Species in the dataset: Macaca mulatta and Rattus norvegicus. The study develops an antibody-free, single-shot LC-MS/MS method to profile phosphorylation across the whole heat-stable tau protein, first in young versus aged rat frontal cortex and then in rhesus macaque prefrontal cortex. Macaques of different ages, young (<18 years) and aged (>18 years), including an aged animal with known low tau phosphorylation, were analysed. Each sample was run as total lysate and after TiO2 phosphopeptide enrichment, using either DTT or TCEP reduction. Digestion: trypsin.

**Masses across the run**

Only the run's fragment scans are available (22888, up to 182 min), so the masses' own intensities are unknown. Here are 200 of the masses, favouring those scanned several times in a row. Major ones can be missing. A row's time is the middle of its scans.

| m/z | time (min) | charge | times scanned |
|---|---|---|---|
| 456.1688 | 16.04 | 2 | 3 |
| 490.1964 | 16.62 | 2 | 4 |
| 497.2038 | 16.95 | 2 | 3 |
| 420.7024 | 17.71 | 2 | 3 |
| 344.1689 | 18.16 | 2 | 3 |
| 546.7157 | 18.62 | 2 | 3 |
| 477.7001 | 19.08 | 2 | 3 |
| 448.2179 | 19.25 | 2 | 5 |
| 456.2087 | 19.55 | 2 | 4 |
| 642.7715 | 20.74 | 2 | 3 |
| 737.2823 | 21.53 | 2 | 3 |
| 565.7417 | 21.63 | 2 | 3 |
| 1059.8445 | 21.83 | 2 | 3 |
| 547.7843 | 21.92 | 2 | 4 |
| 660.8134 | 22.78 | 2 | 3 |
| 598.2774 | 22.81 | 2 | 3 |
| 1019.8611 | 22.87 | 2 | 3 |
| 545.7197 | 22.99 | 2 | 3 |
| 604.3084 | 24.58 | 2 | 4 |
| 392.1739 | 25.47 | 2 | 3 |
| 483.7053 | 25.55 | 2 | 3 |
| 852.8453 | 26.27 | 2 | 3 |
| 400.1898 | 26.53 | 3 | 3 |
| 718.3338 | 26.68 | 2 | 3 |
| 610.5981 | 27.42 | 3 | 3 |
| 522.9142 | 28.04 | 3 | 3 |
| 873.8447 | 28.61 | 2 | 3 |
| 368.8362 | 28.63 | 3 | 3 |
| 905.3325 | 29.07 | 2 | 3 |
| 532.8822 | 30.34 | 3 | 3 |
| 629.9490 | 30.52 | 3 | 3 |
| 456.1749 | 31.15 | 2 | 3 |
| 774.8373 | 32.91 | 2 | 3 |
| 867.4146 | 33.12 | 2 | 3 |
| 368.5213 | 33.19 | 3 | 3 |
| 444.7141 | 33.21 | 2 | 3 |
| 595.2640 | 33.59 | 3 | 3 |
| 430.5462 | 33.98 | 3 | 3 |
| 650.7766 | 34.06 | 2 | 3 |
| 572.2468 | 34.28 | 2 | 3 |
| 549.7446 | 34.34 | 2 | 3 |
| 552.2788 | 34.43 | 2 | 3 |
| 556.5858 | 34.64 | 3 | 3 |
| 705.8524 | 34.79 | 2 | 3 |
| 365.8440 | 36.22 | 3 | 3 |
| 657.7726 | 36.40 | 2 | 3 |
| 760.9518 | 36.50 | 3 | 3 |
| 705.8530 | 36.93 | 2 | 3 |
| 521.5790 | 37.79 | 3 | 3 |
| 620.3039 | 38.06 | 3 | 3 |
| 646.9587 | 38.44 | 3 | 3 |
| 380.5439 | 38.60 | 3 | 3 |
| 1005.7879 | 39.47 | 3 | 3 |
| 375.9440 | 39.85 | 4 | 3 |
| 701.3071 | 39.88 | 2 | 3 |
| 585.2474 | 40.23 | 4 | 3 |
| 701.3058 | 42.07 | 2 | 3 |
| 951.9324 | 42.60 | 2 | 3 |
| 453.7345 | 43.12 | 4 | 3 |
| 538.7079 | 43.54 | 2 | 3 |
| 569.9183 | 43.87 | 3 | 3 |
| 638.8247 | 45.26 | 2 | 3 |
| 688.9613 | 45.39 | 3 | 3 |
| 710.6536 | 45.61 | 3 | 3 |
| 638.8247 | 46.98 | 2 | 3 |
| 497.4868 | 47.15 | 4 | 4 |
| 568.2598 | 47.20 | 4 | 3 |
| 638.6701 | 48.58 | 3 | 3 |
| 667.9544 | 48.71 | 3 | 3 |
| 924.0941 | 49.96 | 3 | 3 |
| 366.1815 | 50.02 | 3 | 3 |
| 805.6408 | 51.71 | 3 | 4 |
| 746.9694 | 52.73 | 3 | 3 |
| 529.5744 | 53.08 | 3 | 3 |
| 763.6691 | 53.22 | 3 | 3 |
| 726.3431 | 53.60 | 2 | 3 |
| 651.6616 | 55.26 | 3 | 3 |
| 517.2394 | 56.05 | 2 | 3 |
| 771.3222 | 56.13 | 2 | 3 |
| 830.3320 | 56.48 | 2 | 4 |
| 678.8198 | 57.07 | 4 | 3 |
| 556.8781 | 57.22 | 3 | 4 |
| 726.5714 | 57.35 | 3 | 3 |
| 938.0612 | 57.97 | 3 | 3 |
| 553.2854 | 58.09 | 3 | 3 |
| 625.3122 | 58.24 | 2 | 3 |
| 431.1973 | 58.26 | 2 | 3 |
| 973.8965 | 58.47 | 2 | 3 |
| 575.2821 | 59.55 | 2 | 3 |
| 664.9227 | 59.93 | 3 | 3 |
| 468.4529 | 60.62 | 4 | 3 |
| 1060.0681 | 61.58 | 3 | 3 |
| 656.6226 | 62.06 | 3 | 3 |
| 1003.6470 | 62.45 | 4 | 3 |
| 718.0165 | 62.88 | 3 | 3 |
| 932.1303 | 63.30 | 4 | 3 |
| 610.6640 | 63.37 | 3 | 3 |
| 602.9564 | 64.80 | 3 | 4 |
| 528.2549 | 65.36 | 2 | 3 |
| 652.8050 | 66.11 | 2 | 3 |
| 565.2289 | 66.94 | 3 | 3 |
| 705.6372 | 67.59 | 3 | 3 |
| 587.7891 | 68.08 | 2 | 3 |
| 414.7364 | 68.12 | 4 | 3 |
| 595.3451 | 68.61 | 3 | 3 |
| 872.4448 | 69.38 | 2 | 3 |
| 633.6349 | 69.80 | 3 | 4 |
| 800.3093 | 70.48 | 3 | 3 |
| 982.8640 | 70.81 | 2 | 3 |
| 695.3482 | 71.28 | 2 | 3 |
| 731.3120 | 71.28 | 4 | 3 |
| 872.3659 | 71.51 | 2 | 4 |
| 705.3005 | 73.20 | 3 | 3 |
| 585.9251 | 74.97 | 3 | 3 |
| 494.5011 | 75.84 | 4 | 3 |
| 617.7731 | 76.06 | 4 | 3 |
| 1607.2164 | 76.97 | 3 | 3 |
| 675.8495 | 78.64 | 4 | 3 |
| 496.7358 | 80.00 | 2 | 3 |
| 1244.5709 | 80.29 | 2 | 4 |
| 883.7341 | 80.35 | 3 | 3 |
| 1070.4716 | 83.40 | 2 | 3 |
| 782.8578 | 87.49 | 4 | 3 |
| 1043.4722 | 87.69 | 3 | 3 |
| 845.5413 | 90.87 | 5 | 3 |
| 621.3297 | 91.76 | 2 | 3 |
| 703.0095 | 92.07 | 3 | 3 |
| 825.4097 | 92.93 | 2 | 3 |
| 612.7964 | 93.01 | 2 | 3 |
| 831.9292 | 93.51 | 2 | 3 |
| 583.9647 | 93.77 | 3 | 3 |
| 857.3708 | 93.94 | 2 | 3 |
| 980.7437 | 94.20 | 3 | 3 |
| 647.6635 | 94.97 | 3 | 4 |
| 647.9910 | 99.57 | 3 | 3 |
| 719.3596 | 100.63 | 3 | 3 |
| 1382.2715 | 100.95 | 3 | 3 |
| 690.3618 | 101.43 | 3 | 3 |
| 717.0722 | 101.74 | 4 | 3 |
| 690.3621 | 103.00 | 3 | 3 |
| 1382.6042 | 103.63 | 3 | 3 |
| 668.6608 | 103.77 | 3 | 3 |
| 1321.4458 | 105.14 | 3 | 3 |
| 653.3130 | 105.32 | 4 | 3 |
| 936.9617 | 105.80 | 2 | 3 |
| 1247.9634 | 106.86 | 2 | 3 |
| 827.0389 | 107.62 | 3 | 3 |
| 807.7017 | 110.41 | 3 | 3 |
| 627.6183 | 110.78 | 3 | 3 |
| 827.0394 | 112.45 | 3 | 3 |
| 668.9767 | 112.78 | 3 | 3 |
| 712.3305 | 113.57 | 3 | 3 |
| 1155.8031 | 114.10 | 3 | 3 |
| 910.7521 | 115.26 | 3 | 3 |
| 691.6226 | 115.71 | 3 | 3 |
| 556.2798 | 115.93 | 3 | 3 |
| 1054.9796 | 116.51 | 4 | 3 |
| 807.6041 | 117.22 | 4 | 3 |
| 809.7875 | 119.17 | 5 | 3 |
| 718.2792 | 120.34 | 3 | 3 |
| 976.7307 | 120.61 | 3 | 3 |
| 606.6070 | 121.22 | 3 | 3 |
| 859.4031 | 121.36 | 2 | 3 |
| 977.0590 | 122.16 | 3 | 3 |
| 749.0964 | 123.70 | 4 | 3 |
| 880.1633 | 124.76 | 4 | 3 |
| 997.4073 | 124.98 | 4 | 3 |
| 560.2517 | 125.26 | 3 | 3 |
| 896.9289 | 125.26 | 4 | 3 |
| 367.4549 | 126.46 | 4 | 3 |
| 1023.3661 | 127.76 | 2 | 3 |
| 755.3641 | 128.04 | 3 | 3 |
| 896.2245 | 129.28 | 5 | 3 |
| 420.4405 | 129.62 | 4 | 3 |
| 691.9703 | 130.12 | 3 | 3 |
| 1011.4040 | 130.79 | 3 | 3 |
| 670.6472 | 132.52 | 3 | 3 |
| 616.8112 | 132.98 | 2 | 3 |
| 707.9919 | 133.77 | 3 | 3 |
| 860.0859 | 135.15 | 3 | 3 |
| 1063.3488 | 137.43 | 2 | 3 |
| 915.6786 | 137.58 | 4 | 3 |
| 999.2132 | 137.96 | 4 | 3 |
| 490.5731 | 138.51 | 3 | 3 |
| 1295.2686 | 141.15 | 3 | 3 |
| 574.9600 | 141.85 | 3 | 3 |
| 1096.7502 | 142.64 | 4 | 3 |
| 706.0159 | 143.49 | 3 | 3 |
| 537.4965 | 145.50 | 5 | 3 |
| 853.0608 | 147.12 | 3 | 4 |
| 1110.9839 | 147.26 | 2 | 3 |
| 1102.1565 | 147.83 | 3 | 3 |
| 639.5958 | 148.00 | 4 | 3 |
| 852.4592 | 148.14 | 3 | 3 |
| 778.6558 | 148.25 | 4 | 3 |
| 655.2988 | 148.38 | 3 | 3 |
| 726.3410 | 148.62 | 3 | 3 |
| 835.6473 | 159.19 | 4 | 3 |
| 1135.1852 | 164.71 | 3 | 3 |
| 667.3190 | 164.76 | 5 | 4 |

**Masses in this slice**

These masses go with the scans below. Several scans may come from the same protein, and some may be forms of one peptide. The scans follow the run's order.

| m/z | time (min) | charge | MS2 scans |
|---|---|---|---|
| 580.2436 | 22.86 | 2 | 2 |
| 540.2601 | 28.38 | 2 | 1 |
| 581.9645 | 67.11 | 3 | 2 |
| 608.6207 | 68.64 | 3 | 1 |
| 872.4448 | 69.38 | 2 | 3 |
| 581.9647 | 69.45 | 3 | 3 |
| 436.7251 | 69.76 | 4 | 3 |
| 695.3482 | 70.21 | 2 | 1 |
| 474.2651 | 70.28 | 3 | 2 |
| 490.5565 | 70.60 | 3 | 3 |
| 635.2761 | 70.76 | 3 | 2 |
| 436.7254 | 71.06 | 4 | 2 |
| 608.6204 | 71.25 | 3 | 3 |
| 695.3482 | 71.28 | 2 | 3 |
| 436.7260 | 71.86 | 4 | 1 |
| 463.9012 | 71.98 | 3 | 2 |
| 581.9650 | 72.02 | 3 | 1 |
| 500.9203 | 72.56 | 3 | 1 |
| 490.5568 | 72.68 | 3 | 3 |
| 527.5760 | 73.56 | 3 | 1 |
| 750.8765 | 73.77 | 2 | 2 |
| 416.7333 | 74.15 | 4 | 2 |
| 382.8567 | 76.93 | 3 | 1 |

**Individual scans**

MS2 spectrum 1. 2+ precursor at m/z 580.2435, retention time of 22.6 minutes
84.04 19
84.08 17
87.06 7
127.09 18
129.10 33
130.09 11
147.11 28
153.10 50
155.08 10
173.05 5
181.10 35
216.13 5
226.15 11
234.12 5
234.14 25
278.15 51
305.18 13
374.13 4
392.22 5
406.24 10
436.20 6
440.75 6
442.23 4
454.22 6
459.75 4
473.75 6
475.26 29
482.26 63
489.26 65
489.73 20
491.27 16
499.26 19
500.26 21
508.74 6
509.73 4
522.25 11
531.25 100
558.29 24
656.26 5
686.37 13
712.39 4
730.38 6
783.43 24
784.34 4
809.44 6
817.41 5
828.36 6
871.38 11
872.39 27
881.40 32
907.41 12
Peptide: T(ph)PPKS(ph)PSASK
ID confidence: probable
Lower-ranked matches: none in contention
Source protein: Microtubule-associated protein tau (Mapt, P19332, Rattus norvegicus)
Matched peaks: imm K-NH3 = 84.08; y(1)-H2O = 129.10; y(1)-NH3 = 130.09; y(1) = 147.11; b(2)-H3PO4 = 181.10; y(2)-H2O = 216.13; int. PK = 226.15; y(2) = 234.14; b(3)-H3PO4 = 278.15; y(3) = 305.18; y(4) = 392.22; b(4)-H3PO4 = 406.24; y(9)-H3PO4²⁺ = 440.75; y(5) = 489.26; y(9)²⁺ = 489.73; precursor-H3PO4²⁺ = 531.25; y(6)-H3PO4 = 558.29; y(6) = 656.26; y(7)-H3PO4 = 686.37; y(8)-H3PO4 = 783.43; y(7) = 784.34; b(8)-H3PO4 = 828.36; y(8) = 881.40

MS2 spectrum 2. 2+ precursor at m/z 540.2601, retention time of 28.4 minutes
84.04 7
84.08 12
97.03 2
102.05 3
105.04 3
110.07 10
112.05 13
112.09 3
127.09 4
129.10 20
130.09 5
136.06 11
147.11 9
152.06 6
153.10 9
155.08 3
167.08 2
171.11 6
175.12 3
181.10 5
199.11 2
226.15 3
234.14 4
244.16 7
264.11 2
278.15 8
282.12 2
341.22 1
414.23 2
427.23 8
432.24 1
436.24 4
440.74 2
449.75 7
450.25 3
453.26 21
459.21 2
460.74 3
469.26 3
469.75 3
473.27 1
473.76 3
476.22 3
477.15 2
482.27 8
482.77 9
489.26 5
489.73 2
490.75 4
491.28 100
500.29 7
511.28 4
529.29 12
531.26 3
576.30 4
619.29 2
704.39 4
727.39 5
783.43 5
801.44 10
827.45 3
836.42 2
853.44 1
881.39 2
Against scan 1, the neutral mass is about 79.97 Da lighter. Recurring here: that scan's y(1), y(2) and y(5). Shifted by that mass, divided by the ion's charge: that scan's y(6) to 576.30, y(8) to 801.44, y(9)²⁺ to 449.75.
Peptide: T(ph)PPKSPSASK
ID confidence: probable
Lower-ranked matches: T(ph)PPKSPSSAK (outside chance)
Different peptides fit this precursor.
Source protein: Microtubule-associated protein tau (Mapt, P19332, Rattus norvegicus)
Matched peaks, taking the likeliest candidate: imm K-NH3 = 84.08; y(1)-H2O = 129.10; y(1)-NH3 = 130.09; y(1) = 147.11; b(2)-H3PO4 = 181.10; int. PK = 226.15; y(2) = 234.14; b(3)-H3PO4 = 278.15; y(9)-H2O²⁺ = 440.74; y(9)²⁺ = 449.75; y(5) = 489.26; y(6) = 576.30; y(7) = 704.39; y(8)-H2O = 783.43; y(8) = 801.44

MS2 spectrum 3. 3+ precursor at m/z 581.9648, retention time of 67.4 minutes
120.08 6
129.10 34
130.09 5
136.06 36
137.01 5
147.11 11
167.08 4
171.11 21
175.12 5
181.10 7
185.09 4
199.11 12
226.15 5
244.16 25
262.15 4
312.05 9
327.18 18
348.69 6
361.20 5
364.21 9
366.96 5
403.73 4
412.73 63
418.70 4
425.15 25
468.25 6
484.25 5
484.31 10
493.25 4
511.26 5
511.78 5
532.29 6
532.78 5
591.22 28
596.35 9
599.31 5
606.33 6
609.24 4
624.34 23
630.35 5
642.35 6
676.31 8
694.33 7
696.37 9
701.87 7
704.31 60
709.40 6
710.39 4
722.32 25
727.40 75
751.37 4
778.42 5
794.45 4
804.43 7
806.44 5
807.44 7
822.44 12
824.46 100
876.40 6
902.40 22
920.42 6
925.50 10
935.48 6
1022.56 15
Peptide: S(ph)RTPSLPTPPTREPK
ID confidence: favoured
Lower-ranked matches: SRT(ph)PSLPTPPTREPK (outside chance)
Positional isomers that this scan does not fully resolve.
Source protein: Microtubule-associated protein tau (Mapt, P19332, Rattus norvegicus)
Matched peaks, taking the likeliest candidate: y(1)-H2O = 129.10; y(1)-NH3 = 130.09; y(1) = 147.11; int. PS-H2O = 167.08; int. TP-CO = 171.11; int. TP-H2O = 181.10; int. PS = 185.09; int. TP = 199.11; y(2)-H2O = 226.15; y(2) = 244.16; b(3)-H3PO4 = 327.18; b(7)-H3PO4²⁺ = 361.20; y(6)²⁺ = 364.21; y(7)-H2O²⁺ = 403.73; y(7)²⁺ = 412.73; b(3) = 425.15; int. PTRE = 484.25; b(5)-H3PO4 = 511.26; y(9)²⁺ = 511.78; b(5)-H2O = 591.22; b(5) = 609.24; b(6)-H3PO4 = 624.34; y(5) = 630.35; a(6) = 694.33; b(13)-H3PO4²⁺ = 701.87; b(6)-H2O = 704.31; y(6)-H2O = 709.40; b(6) = 722.32; y(6) = 727.40; b(8)-H3PO4 = 822.44; y(7) = 824.46; b(8)-H2O = 902.40; b(8) = 920.42; y(8) = 925.50; y(9) = 1022.56

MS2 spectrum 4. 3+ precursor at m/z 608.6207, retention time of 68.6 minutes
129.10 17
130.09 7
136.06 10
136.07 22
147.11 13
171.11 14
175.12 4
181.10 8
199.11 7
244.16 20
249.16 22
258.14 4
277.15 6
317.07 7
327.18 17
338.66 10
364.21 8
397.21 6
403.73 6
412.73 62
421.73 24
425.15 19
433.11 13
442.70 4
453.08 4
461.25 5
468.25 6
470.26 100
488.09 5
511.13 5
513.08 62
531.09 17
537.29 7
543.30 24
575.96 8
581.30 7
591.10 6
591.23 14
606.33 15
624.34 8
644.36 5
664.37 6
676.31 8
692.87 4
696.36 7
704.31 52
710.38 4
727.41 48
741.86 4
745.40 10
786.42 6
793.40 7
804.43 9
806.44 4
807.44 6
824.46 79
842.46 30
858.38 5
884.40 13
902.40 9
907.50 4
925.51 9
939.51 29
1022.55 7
Peptide: S(ph)RTPS(ph)LPTPPTREPK
ID confidence: favoured
Lower-ranked matches: SRT(ph)PS(ph)LPTPPTREPK (outside chance)
Positional isomers that this scan does not fully resolve.
Source protein: Microtubule-associated protein tau (Mapt, P19332, Rattus norvegicus)
Matched peaks, taking the likeliest candidate: y(1)-H2O = 129.10; y(1)-NH3 = 130.09; y(1) = 147.11; int. TP-CO = 171.11; int. TP-H2O = 181.10; int. TP = 199.11; y(2) = 244.16; b(3)-H3PO4 = 327.18; y(6)²⁺ = 364.21; int. TPPT = 397.21; y(7)-H2O²⁺ = 403.73; y(7)²⁺ = 412.73; b(3) = 425.15; precursor-H3PO4³⁺ = 575.96; int. PPTRE = 581.30; b(5)-H3PO4 = 591.23; b(6)-H3PO4 = 704.31; y(6)-NH3 = 710.38; y(6) = 727.41; b(13)-H3PO4²⁺ = 741.86; y(7)-H2O = 806.44; y(7) = 824.46; b(8)-H3PO4 = 902.40; y(8)-H2O = 907.50; y(8) = 925.51; y(9) = 1022.55

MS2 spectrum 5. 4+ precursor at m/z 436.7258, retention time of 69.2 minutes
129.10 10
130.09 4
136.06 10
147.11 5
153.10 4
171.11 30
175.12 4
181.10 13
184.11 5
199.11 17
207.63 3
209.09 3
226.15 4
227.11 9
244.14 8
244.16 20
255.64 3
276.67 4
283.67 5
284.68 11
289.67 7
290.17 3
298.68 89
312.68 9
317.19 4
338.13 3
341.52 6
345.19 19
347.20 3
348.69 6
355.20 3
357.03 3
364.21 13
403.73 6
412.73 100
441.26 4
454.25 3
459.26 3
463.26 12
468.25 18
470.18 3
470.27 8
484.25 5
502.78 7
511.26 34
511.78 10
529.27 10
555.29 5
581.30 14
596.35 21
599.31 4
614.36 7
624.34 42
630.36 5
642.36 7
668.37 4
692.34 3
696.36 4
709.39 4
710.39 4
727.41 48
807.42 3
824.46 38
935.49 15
Peptide: SRTPS(ph)LPTPPTREPK
ID confidence: uncertain
Lower-ranked matches: SRTPSLPT(ph)PPTREPK (uncertain)
Positional isomers that this scan does not fully resolve.
Source protein: Microtubule-associated protein tau (Mapt, P19332, Rattus norvegicus)
Matched peaks, taking the likeliest candidate: y(1)-H2O = 129.10; y(1)-NH3 = 130.09; y(1) = 147.11; int. TP-CO = 171.11; int. TP-H2O = 181.10; int. TP = 199.11; y(2)-H2O = 226.15; b(2)-NH3 = 227.11; b(2) = 244.14; y(2) = 244.16; b(6)-H3PO4²⁺ = 312.68; a(3) = 317.19; y(9)³⁺ = 341.52; b(3) = 345.19; y(6)²⁺ = 364.21; y(7)-H2O²⁺ = 403.73; y(7)²⁺ = 412.73; y(8)-H2O²⁺ = 454.25; y(8)²⁺ = 463.26; int. PTRE = 484.25; y(9)-H2O²⁺ = 502.78; b(5)-H3PO4 = 511.26; y(9)²⁺ = 511.78; int. PPTRE = 581.30; b(6)-H3PO4 = 624.34; y(5) = 630.36; y(6)-H2O = 709.39; y(6)-NH3 = 710.39; y(6) = 727.41; y(7) = 824.46

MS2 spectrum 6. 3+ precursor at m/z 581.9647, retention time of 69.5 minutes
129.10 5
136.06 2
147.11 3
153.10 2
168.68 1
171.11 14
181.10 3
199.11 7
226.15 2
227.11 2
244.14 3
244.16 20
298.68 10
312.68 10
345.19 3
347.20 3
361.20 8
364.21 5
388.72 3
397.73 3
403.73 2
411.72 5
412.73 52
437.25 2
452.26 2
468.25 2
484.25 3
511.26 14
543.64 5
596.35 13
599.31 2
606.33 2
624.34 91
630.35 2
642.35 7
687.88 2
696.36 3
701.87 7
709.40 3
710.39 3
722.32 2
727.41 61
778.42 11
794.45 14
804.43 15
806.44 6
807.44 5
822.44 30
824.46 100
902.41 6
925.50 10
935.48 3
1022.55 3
Peptide: SRTPS(ph)LPTPPTREPK
ID confidence: probable
Lower-ranked matches: none in contention
Source protein: Microtubule-associated protein tau (Mapt, P19332, Rattus norvegicus)
Matched peaks: y(1)-H2O = 129.10; y(1) = 147.11; int. TP-CO = 171.11; int. TP-H2O = 181.10; int. TP = 199.11; y(2)-H2O = 226.15; b(2)-NH3 = 227.11; b(2) = 244.14; y(2) = 244.16; b(6)-H3PO4²⁺ = 312.68; b(3) = 345.19; b(7)-H3PO4²⁺ = 361.20; y(6)²⁺ = 364.21; y(7)-H2O²⁺ = 403.73; b(8)-H3PO4²⁺ = 411.72; y(7)²⁺ = 412.73; int. PPTR = 452.26; int. PTRE = 484.25; b(5)-H3PO4 = 511.26; b(6)-H3PO4 = 624.34; y(5) = 630.35; b(13)-H3PO4²⁺ = 701.87; y(6)-H2O = 709.40; b(6) = 722.32; y(6) = 727.41; y(7)-H2O = 806.44; y(7)-NH3 = 807.44; b(8)-H3PO4 = 822.44; y(7) = 824.46; b(8)-H2O = 902.41; y(8) = 925.50; y(9) = 1022.55

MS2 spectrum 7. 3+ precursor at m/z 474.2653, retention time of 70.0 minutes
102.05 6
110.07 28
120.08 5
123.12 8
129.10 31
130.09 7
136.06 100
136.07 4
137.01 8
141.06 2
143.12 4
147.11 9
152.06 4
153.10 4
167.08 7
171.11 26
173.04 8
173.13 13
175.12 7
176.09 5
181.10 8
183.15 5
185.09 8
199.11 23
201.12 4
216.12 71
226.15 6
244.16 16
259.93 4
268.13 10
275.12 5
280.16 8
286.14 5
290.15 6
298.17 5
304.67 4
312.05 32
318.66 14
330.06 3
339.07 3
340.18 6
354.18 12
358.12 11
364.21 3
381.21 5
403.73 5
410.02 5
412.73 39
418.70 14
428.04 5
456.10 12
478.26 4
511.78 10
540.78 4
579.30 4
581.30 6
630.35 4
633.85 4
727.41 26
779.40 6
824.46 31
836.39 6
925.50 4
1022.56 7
Against scan 6, this peptide measures about 323.10 Da lighter. The peaks in common include scan 6's y(2), y(5), y(6), y(6)²⁺, y(7), y(7)²⁺, y(8) and y(9).
Peptide: TPSLPTPPTREPK
ID confidence: secure
Lower-ranked matches: none in contention
Source protein: Microtubule-associated protein tau (Mapt, P19332, Rattus norvegicus)
Matched peaks: imm E = 102.05; y(1)-H2O = 129.10; y(1)-NH3 = 130.09; y(1) = 147.11; a(2) = 171.11; b(2)-H2O = 181.10; b(2) = 199.11; y(2)-H2O = 226.15; y(2) = 244.16; b(3)-H2O = 268.13; int. PSL-H2O = 280.16; b(3) = 286.14; int. PSL = 298.17; y(6)²⁺ = 364.21; b(4)-H2O = 381.21; y(7)-H2O²⁺ = 403.73; y(7)²⁺ = 412.73; b(5)-H2O = 478.26; y(9)²⁺ = 511.78; int. PPTRE = 581.30; y(5) = 630.35; y(6) = 727.41; y(7) = 824.46; y(8) = 925.50; y(9) = 1022.56

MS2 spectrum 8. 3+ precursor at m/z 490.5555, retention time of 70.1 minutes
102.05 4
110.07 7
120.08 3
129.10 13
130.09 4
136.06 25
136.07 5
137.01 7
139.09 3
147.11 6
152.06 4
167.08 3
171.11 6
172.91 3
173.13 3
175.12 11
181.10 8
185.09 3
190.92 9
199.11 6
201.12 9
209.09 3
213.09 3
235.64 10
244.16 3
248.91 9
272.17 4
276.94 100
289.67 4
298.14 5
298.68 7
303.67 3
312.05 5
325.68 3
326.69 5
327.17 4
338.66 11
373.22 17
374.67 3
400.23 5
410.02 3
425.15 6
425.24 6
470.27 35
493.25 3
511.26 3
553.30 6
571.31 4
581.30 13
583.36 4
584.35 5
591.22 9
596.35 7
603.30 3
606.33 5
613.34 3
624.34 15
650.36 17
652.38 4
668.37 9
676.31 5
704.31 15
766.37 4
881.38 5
Peptide: SRT(ph)PSLPT(ph)PPTR
ID confidence: uncertain
Lower-ranked matches: S(ph)RTPSLPT(ph)PPTR (uncertain)
Positional isomers that this scan does not fully resolve.
Source protein: Microtubule-associated protein tau (Mapt, P19332, Rattus norvegicus)
Matched peaks, taking the likeliest candidate: y(1) = 175.12; y(4)²⁺ = 235.64; y(6)-H3PO4²⁺ = 325.68; b(3)-H3PO4 = 327.17; y(3) = 373.22; y(6)²⁺ = 374.67; b(3) = 425.15; y(4) = 470.27; b(5)-H3PO4 = 511.26; y(5)-H3PO4 = 553.30; b(5)-H2O = 591.22; b(6)-H3PO4 = 624.34; y(6)-H3PO4 = 650.36; b(6)-H2O = 704.31

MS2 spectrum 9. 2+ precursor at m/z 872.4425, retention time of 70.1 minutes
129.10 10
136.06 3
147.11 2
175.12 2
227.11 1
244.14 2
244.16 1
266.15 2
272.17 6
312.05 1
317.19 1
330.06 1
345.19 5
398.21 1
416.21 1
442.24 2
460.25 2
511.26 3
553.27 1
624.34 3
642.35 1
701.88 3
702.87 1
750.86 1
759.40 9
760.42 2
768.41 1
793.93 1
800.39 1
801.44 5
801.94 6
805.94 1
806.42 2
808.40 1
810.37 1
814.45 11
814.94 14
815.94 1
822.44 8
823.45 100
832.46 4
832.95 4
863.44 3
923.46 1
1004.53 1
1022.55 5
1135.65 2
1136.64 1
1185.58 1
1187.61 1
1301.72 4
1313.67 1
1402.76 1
The same neutral mass as scan 6, at another charge. The peaks in common include scan 6's b(2), b(3), y(1), y(2) and y(9).
Peptide: SRTPS(ph)LPTPPTREPK
ID confidence: probable
Lower-ranked matches: SRTPSLPT(ph)PPTREPK (outside chance)
Positional isomers that this scan does not fully resolve.
Source protein: Microtubule-associated protein tau (Mapt, P19332, Rattus norvegicus)
Matched peaks, taking the likeliest candidate: y(1)-H2O = 129.10; y(1) = 147.11; b(2)-NH3 = 227.11; b(2) = 244.14; y(2) = 244.16; a(3) = 317.19; b(3) = 345.19; b(4) = 442.24; b(9)-H3PO4²⁺ = 460.25; b(5)-H3PO4 = 511.26; b(6)-H3PO4 = 624.34; b(13)-H3PO4²⁺ = 701.88; b(13)²⁺ = 750.86; b(8)-H3PO4 = 822.44; precursor-H3PO4²⁺ = 823.45; precursor-H2O²⁺ = 863.44; y(9) = 1022.55; y(10) = 1135.65; y(12)-H3PO4 = 1301.72

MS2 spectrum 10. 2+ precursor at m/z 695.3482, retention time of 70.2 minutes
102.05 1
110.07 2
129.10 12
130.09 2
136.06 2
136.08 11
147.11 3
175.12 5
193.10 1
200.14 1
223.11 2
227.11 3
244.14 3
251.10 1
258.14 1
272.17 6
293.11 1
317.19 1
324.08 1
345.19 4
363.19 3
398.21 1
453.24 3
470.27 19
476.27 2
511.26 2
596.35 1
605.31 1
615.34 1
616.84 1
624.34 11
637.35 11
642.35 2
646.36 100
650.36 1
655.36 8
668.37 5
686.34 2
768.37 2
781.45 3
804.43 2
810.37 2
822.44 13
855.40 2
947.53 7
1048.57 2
Against scan 9, the neutral mass is about 354.19 Da lighter. Shared peaks include that scan's b(2) and b(3). Shifted by that mass: scan 9's y(9) to 668.37 (y(6) here), y(10) to 781.45 (y(7) here).
Peptide: SRTPS(ph)LPTPPTR
ID confidence: probable
Lower-ranked matches: none in contention
Source protein: Microtubule-associated protein tau (Mapt, P19332, Rattus norvegicus)
Matched peaks: y(1) = 175.12; b(2)-NH3 = 227.11; b(2) = 244.14; a(3) = 317.19; b(3) = 345.19; y(4)-NH3 = 453.24; y(4) = 470.27; b(5)-H3PO4 = 511.26; b(6)-H3PO4 = 624.34; precursor-H3PO4²⁺ = 646.36; y(6)-H2O = 650.36; y(6) = 668.37; precursor-H2O²⁺ = 686.34; y(7) = 781.45; b(8)-H3PO4 = 822.44; y(9)-H3PO4 = 947.53; y(10)-H3PO4 = 1048.57

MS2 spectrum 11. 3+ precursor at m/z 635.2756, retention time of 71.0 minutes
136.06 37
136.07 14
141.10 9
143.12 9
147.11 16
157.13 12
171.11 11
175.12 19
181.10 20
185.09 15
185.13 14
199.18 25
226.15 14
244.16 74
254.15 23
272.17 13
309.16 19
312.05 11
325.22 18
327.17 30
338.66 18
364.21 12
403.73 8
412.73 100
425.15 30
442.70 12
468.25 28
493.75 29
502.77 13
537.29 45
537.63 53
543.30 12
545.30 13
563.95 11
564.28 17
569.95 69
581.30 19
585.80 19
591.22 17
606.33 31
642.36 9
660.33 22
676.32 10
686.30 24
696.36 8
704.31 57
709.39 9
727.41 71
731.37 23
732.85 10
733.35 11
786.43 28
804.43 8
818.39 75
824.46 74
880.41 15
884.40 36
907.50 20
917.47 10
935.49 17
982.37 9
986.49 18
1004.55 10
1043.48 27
Compared with scan 6, the neutral mass is about 159.93 Da heavier. Recurring here: that scan's y(1), y(2), y(6), y(6)²⁺, y(7) and y(7)²⁺.
Peptide: S(ph)RTPS(ph)LPT(ph)PPTREPK
ID confidence: favoured
Lower-ranked matches: SRT(ph)PS(ph)LPT(ph)PPTREPK (outside chance)
Positional isomers that this scan does not fully resolve.
Source protein: Microtubule-associated protein tau (Mapt, P19332, Rattus norvegicus)
Matched peaks, taking the likeliest candidate: y(1) = 147.11; y(2)-H2O = 226.15; y(2) = 244.16; b(3)-H3PO4 = 327.17; y(6)²⁺ = 364.21; y(7)-H2O²⁺ = 403.73; y(7)²⁺ = 412.73; b(3) = 425.15; y(9)-H3PO4²⁺ = 502.77; int. PPTRE = 581.30; b(5)-H3PO4 = 591.22; b(6)-H3PO4 = 704.31; y(6)-H2O = 709.39; y(6) = 727.41; y(7) = 824.46; y(8)-H3PO4 = 907.50; b(8)-H3PO4 = 982.37; y(9)-H3PO4 = 1004.55

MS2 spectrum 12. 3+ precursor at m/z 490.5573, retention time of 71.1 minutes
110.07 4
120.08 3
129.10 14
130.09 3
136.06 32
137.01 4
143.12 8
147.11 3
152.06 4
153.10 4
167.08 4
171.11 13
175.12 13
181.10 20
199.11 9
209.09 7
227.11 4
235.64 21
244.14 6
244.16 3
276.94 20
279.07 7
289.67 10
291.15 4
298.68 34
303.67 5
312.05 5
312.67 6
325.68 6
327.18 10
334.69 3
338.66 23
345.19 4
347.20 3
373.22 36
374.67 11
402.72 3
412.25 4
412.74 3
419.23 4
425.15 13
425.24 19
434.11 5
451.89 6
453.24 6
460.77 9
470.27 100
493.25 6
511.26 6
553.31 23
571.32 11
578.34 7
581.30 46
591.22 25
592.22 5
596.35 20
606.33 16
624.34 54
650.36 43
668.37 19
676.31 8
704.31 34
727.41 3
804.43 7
Compared with scan 10, the neutral mass is about 79.97 Da heavier. Shared peaks include that scan's b(2), y(1) and y(4). Moved by the same mass: scan 10's b(3) to 425.15.
Peptide: SRT(ph)PSLPT(ph)PPTR
ID confidence: probable
Lower-ranked matches: SRTPS(ph)LPT(ph)PPTR (outside chance)
Positional isomers that this scan does not fully resolve.
Source protein: Microtubule-associated protein tau (Mapt, P19332, Rattus norvegicus)
Matched peaks, taking the likeliest candidate: int. PT-CO = 171.11; y(1) = 175.12; int. PT-H2O = 181.10; int. PT = 199.11; b(2)-NH3 = 227.11; y(4)²⁺ = 235.64; b(2) = 244.14; int. T(ph)P = 279.07; b(6)-H3PO4²⁺ = 312.67; y(6)-H3PO4²⁺ = 325.68; b(3)-H3PO4 = 327.18; y(3) = 373.22; y(6)²⁺ = 374.67; b(3) = 425.15; y(4)-NH3 = 453.24; y(4) = 470.27; b(5)-H3PO4 = 511.26; y(5)-H3PO4 = 553.31; b(5)-H2O = 591.22; b(6)-H3PO4 = 624.34; y(6)-H3PO4 = 650.36; b(6)-H2O = 704.31

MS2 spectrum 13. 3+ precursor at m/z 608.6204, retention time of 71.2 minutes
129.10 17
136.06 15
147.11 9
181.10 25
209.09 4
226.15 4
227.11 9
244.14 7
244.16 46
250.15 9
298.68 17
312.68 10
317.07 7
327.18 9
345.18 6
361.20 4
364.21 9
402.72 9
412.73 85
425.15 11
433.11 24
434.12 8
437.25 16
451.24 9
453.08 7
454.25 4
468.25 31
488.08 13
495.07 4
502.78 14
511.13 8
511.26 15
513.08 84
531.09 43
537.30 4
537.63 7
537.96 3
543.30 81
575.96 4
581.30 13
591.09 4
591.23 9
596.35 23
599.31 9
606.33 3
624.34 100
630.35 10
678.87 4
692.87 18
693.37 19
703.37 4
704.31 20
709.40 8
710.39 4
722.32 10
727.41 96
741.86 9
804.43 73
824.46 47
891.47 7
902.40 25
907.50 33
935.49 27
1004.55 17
Relative to scan 6, this peptide measures about 79.97 Da heavier. Shared peaks include scan 6's b(6), y(1), y(2), y(5), y(6), y(6)²⁺, y(7) and y(7)²⁺. Moved by the same mass: scan 6's b(3) to 425.15.
Peptide: SRT(ph)PSLPT(ph)PPTREPK
ID confidence: probable
Lower-ranked matches: SRTPS(ph)LPT(ph)PPTREPK (outside chance)
Positional isomers that this scan does not fully resolve.
Source protein: Microtubule-associated protein tau (Mapt, P19332, Rattus norvegicus)
Matched peaks, taking the likeliest candidate: y(1)-H2O = 129.10; y(1) = 147.11; y(2)-H2O = 226.15; b(2)-NH3 = 227.11; b(2) = 244.14; y(2) = 244.16; b(6)-H3PO4²⁺ = 312.68; b(3)-H3PO4 = 327.18; b(7)-H3PO4²⁺ = 361.20; y(6)²⁺ = 364.21; y(7)²⁺ = 412.73; b(3) = 425.15; y(8)-H3PO4²⁺ = 454.25; y(9)-H3PO4²⁺ = 502.78; b(5)-H3PO4 = 511.26; precursor-H3PO4³⁺ = 575.96; int. PPTRE = 581.30; b(5)-H2O = 591.23; b(6)-H3PO4 = 624.34; y(5) = 630.35; b(6)-H2O = 704.31; y(6)-H2O = 709.40; b(6) = 722.32; y(6) = 727.41; b(13)-H3PO4²⁺ = 741.86; y(7) = 824.46; b(8)-H3PO4 = 902.40; y(8)-H3PO4 = 907.50; y(9)-H3PO4 = 1004.55

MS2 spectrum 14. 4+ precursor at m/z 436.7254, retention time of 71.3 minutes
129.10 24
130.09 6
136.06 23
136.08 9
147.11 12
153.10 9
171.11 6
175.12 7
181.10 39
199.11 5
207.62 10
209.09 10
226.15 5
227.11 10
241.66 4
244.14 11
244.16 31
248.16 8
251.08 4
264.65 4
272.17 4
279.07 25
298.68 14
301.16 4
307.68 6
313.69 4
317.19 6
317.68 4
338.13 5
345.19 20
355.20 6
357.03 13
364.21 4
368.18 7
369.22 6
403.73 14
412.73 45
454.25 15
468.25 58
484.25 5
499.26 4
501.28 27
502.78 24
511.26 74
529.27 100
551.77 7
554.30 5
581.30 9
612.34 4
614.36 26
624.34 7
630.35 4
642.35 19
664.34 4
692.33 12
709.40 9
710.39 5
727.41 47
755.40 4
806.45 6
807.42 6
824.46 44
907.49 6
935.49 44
The same neutral mass as scan 6, in a different charge state, but 2 min later. A modification may sit on another residue here, which would move the fragments between the two sites. Recurring here: scan 6's b(3), y(1), y(2), y(5), y(6), y(6)²⁺, y(7) and y(7)²⁺.
Peptide: SRTPSLPT(ph)PPTREPK
ID confidence: secure
Lower-ranked matches: none in contention
Source protein: Microtubule-associated protein tau (Mapt, P19332, Rattus norvegicus)
Matched peaks: y(1)-H2O = 129.10; y(1)-NH3 = 130.09; y(1) = 147.11; int. TP-CO = 171.11; int. TP-H2O = 181.10; int. TP = 199.11; y(2)-H2O = 226.15; b(2)-NH3 = 227.11; b(2) = 244.14; y(2) = 244.16; int. PT(ph)-CO = 251.08; int. PT(ph) = 279.07; a(3) = 317.19; b(3) = 345.19; y(6)²⁺ = 364.21; y(9)³⁺ = 368.18; y(7)-H2O²⁺ = 403.73; y(7)²⁺ = 412.73; y(8)-H3PO4²⁺ = 454.25; int. PTRE = 484.25; a(5) = 501.28; y(9)-H3PO4²⁺ = 502.78; b(5)-H2O = 511.26; b(5) = 529.27; y(9)²⁺ = 551.77; int. PPTRE = 581.30; y(5)-H2O = 612.34; a(6) = 614.36; b(6)-H2O = 624.34; y(5) = 630.35; b(6) = 642.35; y(6)-H2O = 709.40; y(6) = 727.41; y(7)-H2O = 806.45; y(7) = 824.46; y(8)-H3PO4 = 907.49

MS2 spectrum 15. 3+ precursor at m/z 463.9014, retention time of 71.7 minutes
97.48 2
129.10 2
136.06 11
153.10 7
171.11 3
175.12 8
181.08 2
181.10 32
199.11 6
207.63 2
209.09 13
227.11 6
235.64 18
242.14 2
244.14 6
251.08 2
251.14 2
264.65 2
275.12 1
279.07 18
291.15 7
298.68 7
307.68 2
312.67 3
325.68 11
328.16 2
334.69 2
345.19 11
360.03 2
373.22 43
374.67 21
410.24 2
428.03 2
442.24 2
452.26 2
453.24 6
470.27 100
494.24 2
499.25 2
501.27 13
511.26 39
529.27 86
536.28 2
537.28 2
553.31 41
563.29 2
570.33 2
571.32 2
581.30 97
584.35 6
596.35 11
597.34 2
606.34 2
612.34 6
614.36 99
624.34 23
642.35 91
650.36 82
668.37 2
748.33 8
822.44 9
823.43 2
The same neutral mass as scan 10, in a different charge state, but 2 min later. A modification may sit on another residue here, which would move the fragments between the two sites. Shared peaks include scan 10's b(2), b(3), y(1) and y(4).
Peptide: SRTPSLPT(ph)PPTR
ID confidence: secure
Lower-ranked matches: none in contention
Source protein: Microtubule-associated protein tau (Mapt, P19332, Rattus norvegicus)
Matched peaks: int. TP-CO = 171.11; y(1) = 175.12; int. TP-H2O = 181.10; int. TP = 199.11; b(2)-NH3 = 227.11; y(4)²⁺ = 235.64; b(2) = 244.14; int. PT(ph)-CO = 251.08; int. PT(ph) = 279.07; b(6)-H2O²⁺ = 312.67; y(6)-H3PO4²⁺ = 325.68; b(3)-NH3 = 328.16; b(3) = 345.19; y(3) = 373.22; y(6)²⁺ = 374.67; b(4) = 442.24; y(4)-H2O = 452.26; y(4)-NH3 = 453.24; y(4) = 470.27; a(5) = 501.27; b(5)-H2O = 511.26; b(5) = 529.27; y(5)-H3PO4 = 553.31; a(6) = 614.36; b(6)-H2O = 624.34; b(6) = 642.35; y(6)-H3PO4 = 650.36; y(6) = 748.33; b(8)-H3PO4 = 822.44

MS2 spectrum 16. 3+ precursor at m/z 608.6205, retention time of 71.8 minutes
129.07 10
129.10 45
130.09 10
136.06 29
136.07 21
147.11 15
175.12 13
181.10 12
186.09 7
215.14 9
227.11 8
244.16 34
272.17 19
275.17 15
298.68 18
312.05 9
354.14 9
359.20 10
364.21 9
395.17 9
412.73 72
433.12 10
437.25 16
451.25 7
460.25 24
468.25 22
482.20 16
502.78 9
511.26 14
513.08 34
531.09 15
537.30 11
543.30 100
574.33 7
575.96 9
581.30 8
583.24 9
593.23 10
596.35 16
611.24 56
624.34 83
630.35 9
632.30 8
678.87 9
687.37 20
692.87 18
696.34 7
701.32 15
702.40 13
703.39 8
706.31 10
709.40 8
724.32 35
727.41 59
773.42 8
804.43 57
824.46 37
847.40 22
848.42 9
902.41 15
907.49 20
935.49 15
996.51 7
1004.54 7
The same precursor as scan 13. A modification may sit on another residue here, which would move the fragments between the two sites. Recurring here: scan 13's y(1), y(2), y(5), y(6), y(6)²⁺, y(7) and y(7)²⁺.
Peptide: SRTPS(ph)LPT(ph)PPTREPK
ID confidence: favoured
Lower-ranked matches: SRT(ph)PSLPT(ph)PPTREPK (outside chance); S(ph)RTPSLPT(ph)PPTREPK (outside chance)
Positional isomers that this scan does not fully resolve.
Source protein: Microtubule-associated protein tau (Mapt, P19332, Rattus norvegicus)
Matched peaks, taking the likeliest candidate: y(1)-H2O = 129.10; y(1)-NH3 = 130.09; y(1) = 147.11; b(2)-NH3 = 227.11; y(2) = 244.16; y(6)²⁺ = 364.21; y(7)²⁺ = 412.73; y(9)-H3PO4²⁺ = 502.78; b(5)-H3PO4 = 511.26; precursor-H3PO4³⁺ = 575.96; int. PPTRE = 581.30; b(6)-H3PO4 = 624.34; y(5) = 630.35; y(6)-H2O = 709.40; y(6) = 727.41; y(7) = 824.46; b(8)-H3PO4 = 902.41; y(8)-H3PO4 = 907.49; y(9)-H3PO4 = 1004.54

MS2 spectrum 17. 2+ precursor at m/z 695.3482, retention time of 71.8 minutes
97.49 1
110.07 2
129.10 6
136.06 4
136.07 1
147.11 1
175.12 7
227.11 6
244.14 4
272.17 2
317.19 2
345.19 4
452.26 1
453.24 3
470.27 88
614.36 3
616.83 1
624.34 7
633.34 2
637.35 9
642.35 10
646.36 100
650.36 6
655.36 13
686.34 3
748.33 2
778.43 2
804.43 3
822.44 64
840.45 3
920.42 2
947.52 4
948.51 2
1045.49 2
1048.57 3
Same precursor as scan 10, but 2 min later. A modification may sit on another residue here, which would move the fragments between the two sites. The peaks in common include scan 10's b(2), b(3), y(1) and y(4).
Peptide: SRTPSLPT(ph)PPTR
ID confidence: probable
Lower-ranked matches: none in contention
Source protein: Microtubule-associated protein tau (Mapt, P19332, Rattus norvegicus)
Matched peaks: y(1) = 175.12; b(2)-NH3 = 227.11; b(2) = 244.14; a(3) = 317.19; b(3) = 345.19; y(4)-H2O = 452.26; y(4)-NH3 = 453.24; y(4) = 470.27; b(6)-H2O = 624.34; b(6) = 642.35; precursor-H3PO4²⁺ = 646.36; y(6)-H3PO4 = 650.36; precursor-H2O²⁺ = 686.34; y(6) = 748.33; b(8)-H3PO4 = 822.44; b(8) = 920.42; y(9)-H3PO4 = 947.52; y(10)-H3PO4 = 1048.57

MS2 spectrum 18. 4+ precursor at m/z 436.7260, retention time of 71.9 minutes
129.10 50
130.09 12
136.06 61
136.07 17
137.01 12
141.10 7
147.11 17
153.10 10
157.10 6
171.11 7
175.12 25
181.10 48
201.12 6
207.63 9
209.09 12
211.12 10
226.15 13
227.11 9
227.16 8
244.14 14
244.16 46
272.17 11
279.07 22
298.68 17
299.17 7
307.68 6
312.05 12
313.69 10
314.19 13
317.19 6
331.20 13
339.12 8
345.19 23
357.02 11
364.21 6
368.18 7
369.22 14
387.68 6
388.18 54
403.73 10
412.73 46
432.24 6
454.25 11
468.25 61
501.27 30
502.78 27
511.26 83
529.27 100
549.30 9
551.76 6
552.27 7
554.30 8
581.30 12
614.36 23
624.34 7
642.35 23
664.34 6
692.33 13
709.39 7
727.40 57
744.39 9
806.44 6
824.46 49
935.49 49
The same precursor as scan 14. The peaks in common include scan 14's y(1), y(2), y(6), y(6)²⁺, y(7), y(7)²⁺, y(9)²⁺ and y(9)³⁺.
Peptide: SRTPSLPT(ph)PPTREPK
ID confidence: secure
Lower-ranked matches: none in contention
Source protein: Microtubule-associated protein tau (Mapt, P19332, Rattus norvegicus)
Matched peaks: y(1)-H2O = 129.10; y(1)-NH3 = 130.09; y(1) = 147.11; int. SL = 201.12; y(2)-H2O = 226.15; b(2)-NH3 = 227.11; b(2) = 244.14; y(2) = 244.16; int. PT(ph) = 279.07; a(3) = 317.19; b(3) = 345.19; y(6)²⁺ = 364.21; y(9)³⁺ = 368.18; y(7)-H2O²⁺ = 403.73; y(7)²⁺ = 412.73; y(8)-H3PO4²⁺ = 454.25; a(5) = 501.27; y(9)-H3PO4²⁺ = 502.78; b(5)-H2O = 511.26; b(5) = 529.27; y(9)²⁺ = 551.76; y(9)²⁺+i = 552.27; int. PPTRE = 581.30; a(6) = 614.36; b(6)-H2O = 624.34; b(6) = 642.35; y(6)-H2O = 709.39; y(6) = 727.40; y(7)-H2O = 806.44; y(7) = 824.46

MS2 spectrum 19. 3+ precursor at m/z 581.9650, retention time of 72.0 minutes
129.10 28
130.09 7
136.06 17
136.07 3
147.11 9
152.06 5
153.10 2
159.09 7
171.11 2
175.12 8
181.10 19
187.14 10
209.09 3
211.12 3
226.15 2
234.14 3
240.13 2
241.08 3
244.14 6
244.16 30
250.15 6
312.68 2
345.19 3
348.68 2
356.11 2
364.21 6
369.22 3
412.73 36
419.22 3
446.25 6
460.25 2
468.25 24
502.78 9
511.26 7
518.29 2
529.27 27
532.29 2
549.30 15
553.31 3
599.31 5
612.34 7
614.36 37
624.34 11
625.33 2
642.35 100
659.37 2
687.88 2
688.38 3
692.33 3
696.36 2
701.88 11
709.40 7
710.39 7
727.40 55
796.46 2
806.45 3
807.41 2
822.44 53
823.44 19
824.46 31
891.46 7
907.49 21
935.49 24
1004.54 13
The same neutral mass as scan 14, at another charge. The peaks in common include scan 14's b(5), b(6), y(1), y(2), y(6), y(6)²⁺, y(7) and y(7)²⁺.
Peptide: SRTPSLPT(ph)PPTREPK
ID confidence: secure
Lower-ranked matches: none in contention
Source protein: Microtubule-associated protein tau (Mapt, P19332, Rattus norvegicus)
Matched peaks: y(1)-H2O = 129.10; y(1)-NH3 = 130.09; y(1) = 147.11; y(2)-H2O = 226.15; b(2) = 244.14; y(2) = 244.16; b(6)-H2O²⁺ = 312.68; b(3) = 345.19; y(6)²⁺ = 364.21; y(7)²⁺ = 412.73; b(9)-H3PO4²⁺ = 460.25; y(9)-H3PO4²⁺ = 502.78; b(5)-H2O = 511.26; b(5) = 529.27; precursor-H3PO4³⁺ = 549.30; y(5)-H2O = 612.34; a(6) = 614.36; b(6)-H2O = 624.34; b(6) = 642.35; b(13)-H3PO4²⁺ = 701.88; y(6)-H2O = 709.40; y(6)-NH3 = 710.39; y(6) = 727.40; y(7)-H2O = 806.45; b(8)-H3PO4 = 822.44; y(7) = 824.46; y(8)-H3PO4 = 907.49; y(9)-H3PO4 = 1004.54

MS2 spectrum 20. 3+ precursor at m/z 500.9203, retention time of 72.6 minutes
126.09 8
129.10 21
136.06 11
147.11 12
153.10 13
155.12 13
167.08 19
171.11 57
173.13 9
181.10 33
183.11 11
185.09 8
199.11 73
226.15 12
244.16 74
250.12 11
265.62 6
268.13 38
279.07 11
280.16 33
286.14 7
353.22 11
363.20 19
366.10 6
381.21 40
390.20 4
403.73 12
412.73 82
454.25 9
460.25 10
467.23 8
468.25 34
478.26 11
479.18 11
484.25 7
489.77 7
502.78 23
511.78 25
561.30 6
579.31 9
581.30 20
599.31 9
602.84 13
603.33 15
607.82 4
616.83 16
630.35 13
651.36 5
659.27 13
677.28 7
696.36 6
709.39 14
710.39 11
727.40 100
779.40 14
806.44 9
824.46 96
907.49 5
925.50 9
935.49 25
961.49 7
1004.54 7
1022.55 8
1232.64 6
Relative to scan 7, this peptide measures about 79.97 Da heavier. Shared peaks include scan 7's y(2), y(5), y(6), y(7), y(7)²⁺, y(8), y(9) and y(9)²⁺. Moved by the same mass: scan 7's b(3) to 366.10.
Peptide: TPS(ph)LPTPPTREPK
ID confidence: probable
Lower-ranked matches: T(ph)PSLPTPPTREPK (outside chance)
Positional isomers that this scan does not fully resolve.
Source protein: Microtubule-associated protein tau (Mapt, P19332, Rattus norvegicus)
Matched peaks, taking the likeliest candidate: y(1)-H2O = 129.10; y(1) = 147.11; a(2) = 171.11; b(2)-H2O = 181.10; b(2) = 199.11; y(2)-H2O = 226.15; y(2) = 244.16; b(3)-H3PO4 = 268.13; b(3) = 366.10; b(4)-H3PO4 = 381.21; y(7)-H2O²⁺ = 403.73; y(7)²⁺ = 412.73; y(8)-H2O²⁺ = 454.25; y(12)³⁺ = 467.23; b(5)-H3PO4 = 478.26; b(4) = 479.18; int. PTRE = 484.25; y(9)-H2O²⁺ = 502.78; y(9)²⁺ = 511.78; b(6)-H3PO4 = 579.31; int. PPTRE = 581.30; y(11)-H3PO4²⁺ = 602.84; y(11)-H3PO4²⁺+i = 603.33; y(5) = 630.35; y(12)-H3PO4²⁺ = 651.36; b(6)-H2O = 659.27; b(6) = 677.28; y(6)-H2O = 709.39; y(6) = 727.40; y(7)-H2O = 806.44; y(7) = 824.46; y(8)-H2O = 907.49; y(8) = 925.50; y(9)-H2O = 1004.54; y(9) = 1022.55

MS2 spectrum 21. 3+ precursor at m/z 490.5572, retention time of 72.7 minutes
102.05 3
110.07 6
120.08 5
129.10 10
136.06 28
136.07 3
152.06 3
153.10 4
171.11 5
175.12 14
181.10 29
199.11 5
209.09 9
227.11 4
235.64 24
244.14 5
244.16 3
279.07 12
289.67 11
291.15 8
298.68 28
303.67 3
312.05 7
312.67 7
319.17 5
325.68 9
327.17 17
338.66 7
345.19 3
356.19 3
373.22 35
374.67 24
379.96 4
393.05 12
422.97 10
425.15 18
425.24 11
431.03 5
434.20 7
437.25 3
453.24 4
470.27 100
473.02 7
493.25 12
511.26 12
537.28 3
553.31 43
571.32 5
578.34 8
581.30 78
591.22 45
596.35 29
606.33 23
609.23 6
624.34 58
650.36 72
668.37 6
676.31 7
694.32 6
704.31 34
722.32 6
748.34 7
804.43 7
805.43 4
The same precursor as scan 12, but 2 min later. Recurring here: scan 12's b(2), b(3), y(1), y(3), y(4), y(4)²⁺ and y(6)²⁺.
Peptide: SRT(ph)PSLPT(ph)PPTR
ID confidence: probable
Lower-ranked matches: none in contention
Source protein: Microtubule-associated protein tau (Mapt, P19332, Rattus norvegicus)
Matched peaks: int. PT-CO = 171.11; y(1) = 175.12; int. PT-H2O = 181.10; int. PT = 199.11; b(2)-NH3 = 227.11; y(4)²⁺ = 235.64; b(2) = 244.14; int. T(ph)P = 279.07; b(6)-H3PO4²⁺ = 312.67; y(6)-H3PO4²⁺ = 325.68; b(3)-H3PO4 = 327.17; y(3)-NH3 = 356.19; y(3) = 373.22; y(6)²⁺ = 374.67; b(3) = 425.15; y(4)-NH3 = 453.24; y(4) = 470.27; b(5)-H3PO4 = 511.26; y(5)-H3PO4 = 553.31; b(5)-H2O = 591.22; b(5) = 609.23; b(6)-H3PO4 = 624.34; y(6)-H3PO4 = 650.36; a(6) = 694.32; b(6)-H2O = 704.31; b(6) = 722.32; y(6) = 748.34

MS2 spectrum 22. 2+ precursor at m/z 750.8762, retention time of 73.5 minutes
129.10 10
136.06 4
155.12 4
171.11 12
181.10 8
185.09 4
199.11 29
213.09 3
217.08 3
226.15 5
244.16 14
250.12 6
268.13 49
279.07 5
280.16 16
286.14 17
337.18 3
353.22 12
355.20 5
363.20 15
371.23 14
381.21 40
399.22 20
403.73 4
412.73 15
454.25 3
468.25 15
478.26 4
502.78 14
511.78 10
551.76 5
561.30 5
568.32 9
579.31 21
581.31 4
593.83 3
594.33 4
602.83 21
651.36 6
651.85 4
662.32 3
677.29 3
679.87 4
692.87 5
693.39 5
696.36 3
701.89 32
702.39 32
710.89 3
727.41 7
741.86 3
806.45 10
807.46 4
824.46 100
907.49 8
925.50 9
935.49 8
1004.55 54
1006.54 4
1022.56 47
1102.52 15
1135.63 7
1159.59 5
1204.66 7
The same neutral mass as scan 20, at another charge. A modification may sit on another residue here, which would move the fragments between the two sites. Shared peaks include that scan's b(2), b(6), y(2), y(6), y(7) and y(7)²⁺.
Peptide: TPSLPT(ph)PPTREPK
ID confidence: probable
Lower-ranked matches: none in contention
Source protein: Microtubule-associated protein tau (Mapt, P19332, Rattus norvegicus)
Matched peaks: y(1)-H2O = 129.10; a(2) = 171.11; b(2)-H2O = 181.10; int. PS = 185.09; b(2) = 199.11; y(2)-H2O = 226.15; y(2) = 244.16; b(3)-H2O = 268.13; int. PT(ph) = 279.07; b(3) = 286.14; y(3)-H2O = 355.20; a(4) = 371.23; b(4)-H2O = 381.21; b(4) = 399.22; y(7)-H2O²⁺ = 403.73; y(7)²⁺ = 412.73; y(8)-H3PO4²⁺ = 454.25; b(5)-H2O = 478.26; y(9)-H3PO4²⁺ = 502.78; y(9)²⁺ = 551.76; b(6)-H3PO4 = 579.31; y(11)-H3PO4²⁺ = 602.83; y(12)-H3PO4²⁺ = 651.36; b(6) = 677.29; precursor-H3PO4²⁺ = 701.89; precursor-H3PO4²⁺+i = 702.39; y(6) = 727.41; precursor-H2O²⁺ = 741.86; y(7)-H2O = 806.45; y(7) = 824.46; y(8)-H3PO4 = 907.49; y(9)-H3PO4 = 1004.55; y(9) = 1102.52; y(11)-H3PO4 = 1204.66

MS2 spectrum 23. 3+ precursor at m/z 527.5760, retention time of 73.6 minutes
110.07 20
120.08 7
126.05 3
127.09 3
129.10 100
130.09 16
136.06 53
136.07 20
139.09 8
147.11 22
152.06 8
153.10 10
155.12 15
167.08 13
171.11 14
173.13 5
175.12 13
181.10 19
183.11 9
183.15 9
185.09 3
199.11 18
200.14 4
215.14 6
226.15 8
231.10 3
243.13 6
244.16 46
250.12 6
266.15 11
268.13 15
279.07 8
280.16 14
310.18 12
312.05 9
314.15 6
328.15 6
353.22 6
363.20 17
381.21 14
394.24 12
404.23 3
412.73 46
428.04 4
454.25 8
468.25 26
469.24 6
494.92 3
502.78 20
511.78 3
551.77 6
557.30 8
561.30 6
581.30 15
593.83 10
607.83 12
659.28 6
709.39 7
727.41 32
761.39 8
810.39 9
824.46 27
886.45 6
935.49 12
Relative to scan 20, this peptide measures about 79.97 Da heavier. Recurring here: scan 20's y(1), y(2), y(6), y(7) and y(7)²⁺. Moved by the same mass, divided by the ion's charge: that scan's b(2) to 279.07, y(9)²⁺ to 551.77.
Peptide: T(ph)PSLPT(ph)PPTREPK
ID confidence: probable
Lower-ranked matches: TPS(ph)LPT(ph)PPTREPK (outside chance)
Positional isomers that this scan does not fully resolve.
Source protein: Microtubule-associated protein tau (Mapt, P19332, Rattus norvegicus)
Matched peaks, taking the likeliest candidate: y(1)-H2O = 129.10; y(1)-NH3 = 130.09; y(1) = 147.11; b(2)-H3PO4 = 181.10; y(2)-H2O = 226.15; y(2) = 244.16; b(3)-H3PO4 = 268.13; b(2) = 279.07; b(4)-H3PO4 = 381.21; y(7)²⁺ = 412.73; y(8)-H3PO4²⁺ = 454.25; precursor-H3PO4³⁺ = 494.92; y(9)-H3PO4²⁺ = 502.78; y(9)²⁺ = 551.77; int. PPTRE = 581.30; b(6)-H3PO4 = 659.28; y(6)-H2O = 709.39; y(6) = 727.41; y(7) = 824.46

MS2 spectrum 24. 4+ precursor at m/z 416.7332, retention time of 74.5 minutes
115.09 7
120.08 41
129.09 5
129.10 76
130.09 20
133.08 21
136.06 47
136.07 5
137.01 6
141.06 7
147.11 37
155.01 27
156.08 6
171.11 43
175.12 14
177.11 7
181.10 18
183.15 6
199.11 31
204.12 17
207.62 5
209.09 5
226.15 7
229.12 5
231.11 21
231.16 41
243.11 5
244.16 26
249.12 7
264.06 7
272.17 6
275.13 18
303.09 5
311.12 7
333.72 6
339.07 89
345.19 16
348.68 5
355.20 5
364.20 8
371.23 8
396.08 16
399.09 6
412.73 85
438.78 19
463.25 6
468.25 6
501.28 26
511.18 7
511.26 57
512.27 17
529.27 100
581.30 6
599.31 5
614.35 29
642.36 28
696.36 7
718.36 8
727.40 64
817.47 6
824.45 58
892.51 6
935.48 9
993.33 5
Against scan 9, this peptide measures about 79.97 Da lighter. Shared peaks include that scan's b(3), y(1) and y(2).
Peptide: SRTPSLPTPPTREPK
ID confidence: secure
Lower-ranked matches: none in contention
Source protein: Microtubule-associated protein tau (Mapt, P19332, Rattus norvegicus)
Matched peaks: y(1)-H2O = 129.10; y(1)-NH3 = 130.09; y(1) = 147.11; y(2)-H2O = 226.15; y(2) = 244.16; b(3) = 345.19; y(6)-H2O²⁺ = 355.20; y(6)²⁺ = 364.20; y(7)²⁺ = 412.73; y(8)²⁺ = 463.25; a(5) = 501.28; b(5)-H2O = 511.26; b(5) = 529.27; a(6) = 614.35; b(6) = 642.36; y(6) = 727.40; y(7) = 824.45

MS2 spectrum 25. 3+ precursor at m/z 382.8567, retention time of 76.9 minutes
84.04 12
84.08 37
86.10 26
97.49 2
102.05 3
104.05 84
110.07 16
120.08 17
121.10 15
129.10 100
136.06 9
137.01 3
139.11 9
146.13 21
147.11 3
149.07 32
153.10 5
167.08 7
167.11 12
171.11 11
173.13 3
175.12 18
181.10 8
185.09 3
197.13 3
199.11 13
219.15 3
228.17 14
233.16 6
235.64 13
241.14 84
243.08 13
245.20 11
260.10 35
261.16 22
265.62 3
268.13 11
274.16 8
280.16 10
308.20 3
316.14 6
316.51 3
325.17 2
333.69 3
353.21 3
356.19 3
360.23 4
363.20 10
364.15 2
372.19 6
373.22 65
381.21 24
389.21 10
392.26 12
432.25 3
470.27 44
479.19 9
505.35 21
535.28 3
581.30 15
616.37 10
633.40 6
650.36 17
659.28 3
Against scan 15, the neutral mass is about 243.13 Da lighter. Shared peaks include that scan's y(1), y(3), y(4) and y(4)²⁺. Moved by the same mass: that scan's b(4) to 199.11 (b(2) here).
Peptide: TPS(ph)LPTPPTR
ID confidence: favoured
Lower-ranked matches: T(ph)PSLPTPPTR (outside chance)
Positional isomers that this scan does not fully resolve.
Source protein: Microtubule-associated protein tau (Mapt, P19332, Rattus norvegicus)
Matched peaks, taking the likeliest candidate: imm L/I = 86.10; a(2) = 171.11; y(1) = 175.12; b(2)-H2O = 181.10; b(2) = 199.11; y(4)²⁺ = 235.64; b(3)-H3PO4 = 268.13; y(3)-NH3 = 356.19; y(3) = 373.22; b(4)-H3PO4 = 381.21; y(4) = 470.27; b(4) = 479.19; y(6)-H2O = 650.36; b(6)-H2O = 659.28

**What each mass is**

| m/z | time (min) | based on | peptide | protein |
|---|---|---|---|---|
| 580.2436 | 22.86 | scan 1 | T(ph)PPKS(ph)PSASK | Mapt |
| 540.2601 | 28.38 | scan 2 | T(ph)PPKSPSASK | Mapt |
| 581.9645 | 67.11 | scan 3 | S(ph)RTPSLPTPPTREPK (site uncertain) | Mapt |
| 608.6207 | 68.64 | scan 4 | S(ph)RTPS(ph)LPTPPTREPK (site uncertain) | Mapt |
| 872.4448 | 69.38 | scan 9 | SRTPS(ph)LPTPPTREPK (site uncertain) | Mapt |
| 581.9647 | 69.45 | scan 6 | SRTPS(ph)LPTPPTREPK | Mapt |
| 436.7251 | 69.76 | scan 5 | SRTPS(ph)LPTPPTREPK (site uncertain) | Mapt |
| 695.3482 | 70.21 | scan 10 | SRTPS(ph)LPTPPTR | Mapt |
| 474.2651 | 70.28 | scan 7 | TPSLPTPPTREPK | Mapt |
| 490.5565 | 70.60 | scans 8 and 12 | SRT(ph)PSLPT(ph)PPTR (site uncertain) | Mapt |
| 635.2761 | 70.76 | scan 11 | S(ph)RTPS(ph)LPT(ph)PPTREPK (site uncertain) | Mapt |
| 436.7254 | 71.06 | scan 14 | SRTPSLPT(ph)PPTREPK | Mapt |
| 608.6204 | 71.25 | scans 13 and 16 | SRT(ph)PSLPT(ph)PPTREPK (site uncertain) | Mapt |
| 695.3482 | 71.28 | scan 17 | SRTPSLPT(ph)PPTR | Mapt |
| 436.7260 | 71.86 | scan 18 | SRTPSLPT(ph)PPTREPK | Mapt |
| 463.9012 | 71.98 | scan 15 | SRTPSLPT(ph)PPTR | Mapt |
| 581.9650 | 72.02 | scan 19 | SRTPSLPT(ph)PPTREPK | Mapt |
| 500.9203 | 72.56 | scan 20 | TPS(ph)LPTPPTREPK (site uncertain) | Mapt |
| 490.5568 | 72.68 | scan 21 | SRT(ph)PSLPT(ph)PPTR | Mapt |
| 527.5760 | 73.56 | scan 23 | T(ph)PSLPT(ph)PPTREPK (site uncertain) | Mapt |
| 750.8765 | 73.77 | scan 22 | TPSLPT(ph)PPTREPK | Mapt |
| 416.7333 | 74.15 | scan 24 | SRTPSLPTPPTREPK | Mapt |
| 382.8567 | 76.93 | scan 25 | TPS(ph)LPTPPTR (site uncertain) | Mapt |

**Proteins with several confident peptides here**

- Scans 1, 2, 3, 4, 5, 6, 7, 8, 9, 10, 11, 12, 13, 14, 15, 16, 17, 18, 19, 20, 21, 22, 23, 24 and 25: 5 peptides of Microtubule-associated protein tau (Mapt, P19332, Rattus norvegicus). These scans cover residues 521-535 and 542-551 of its 752 residues.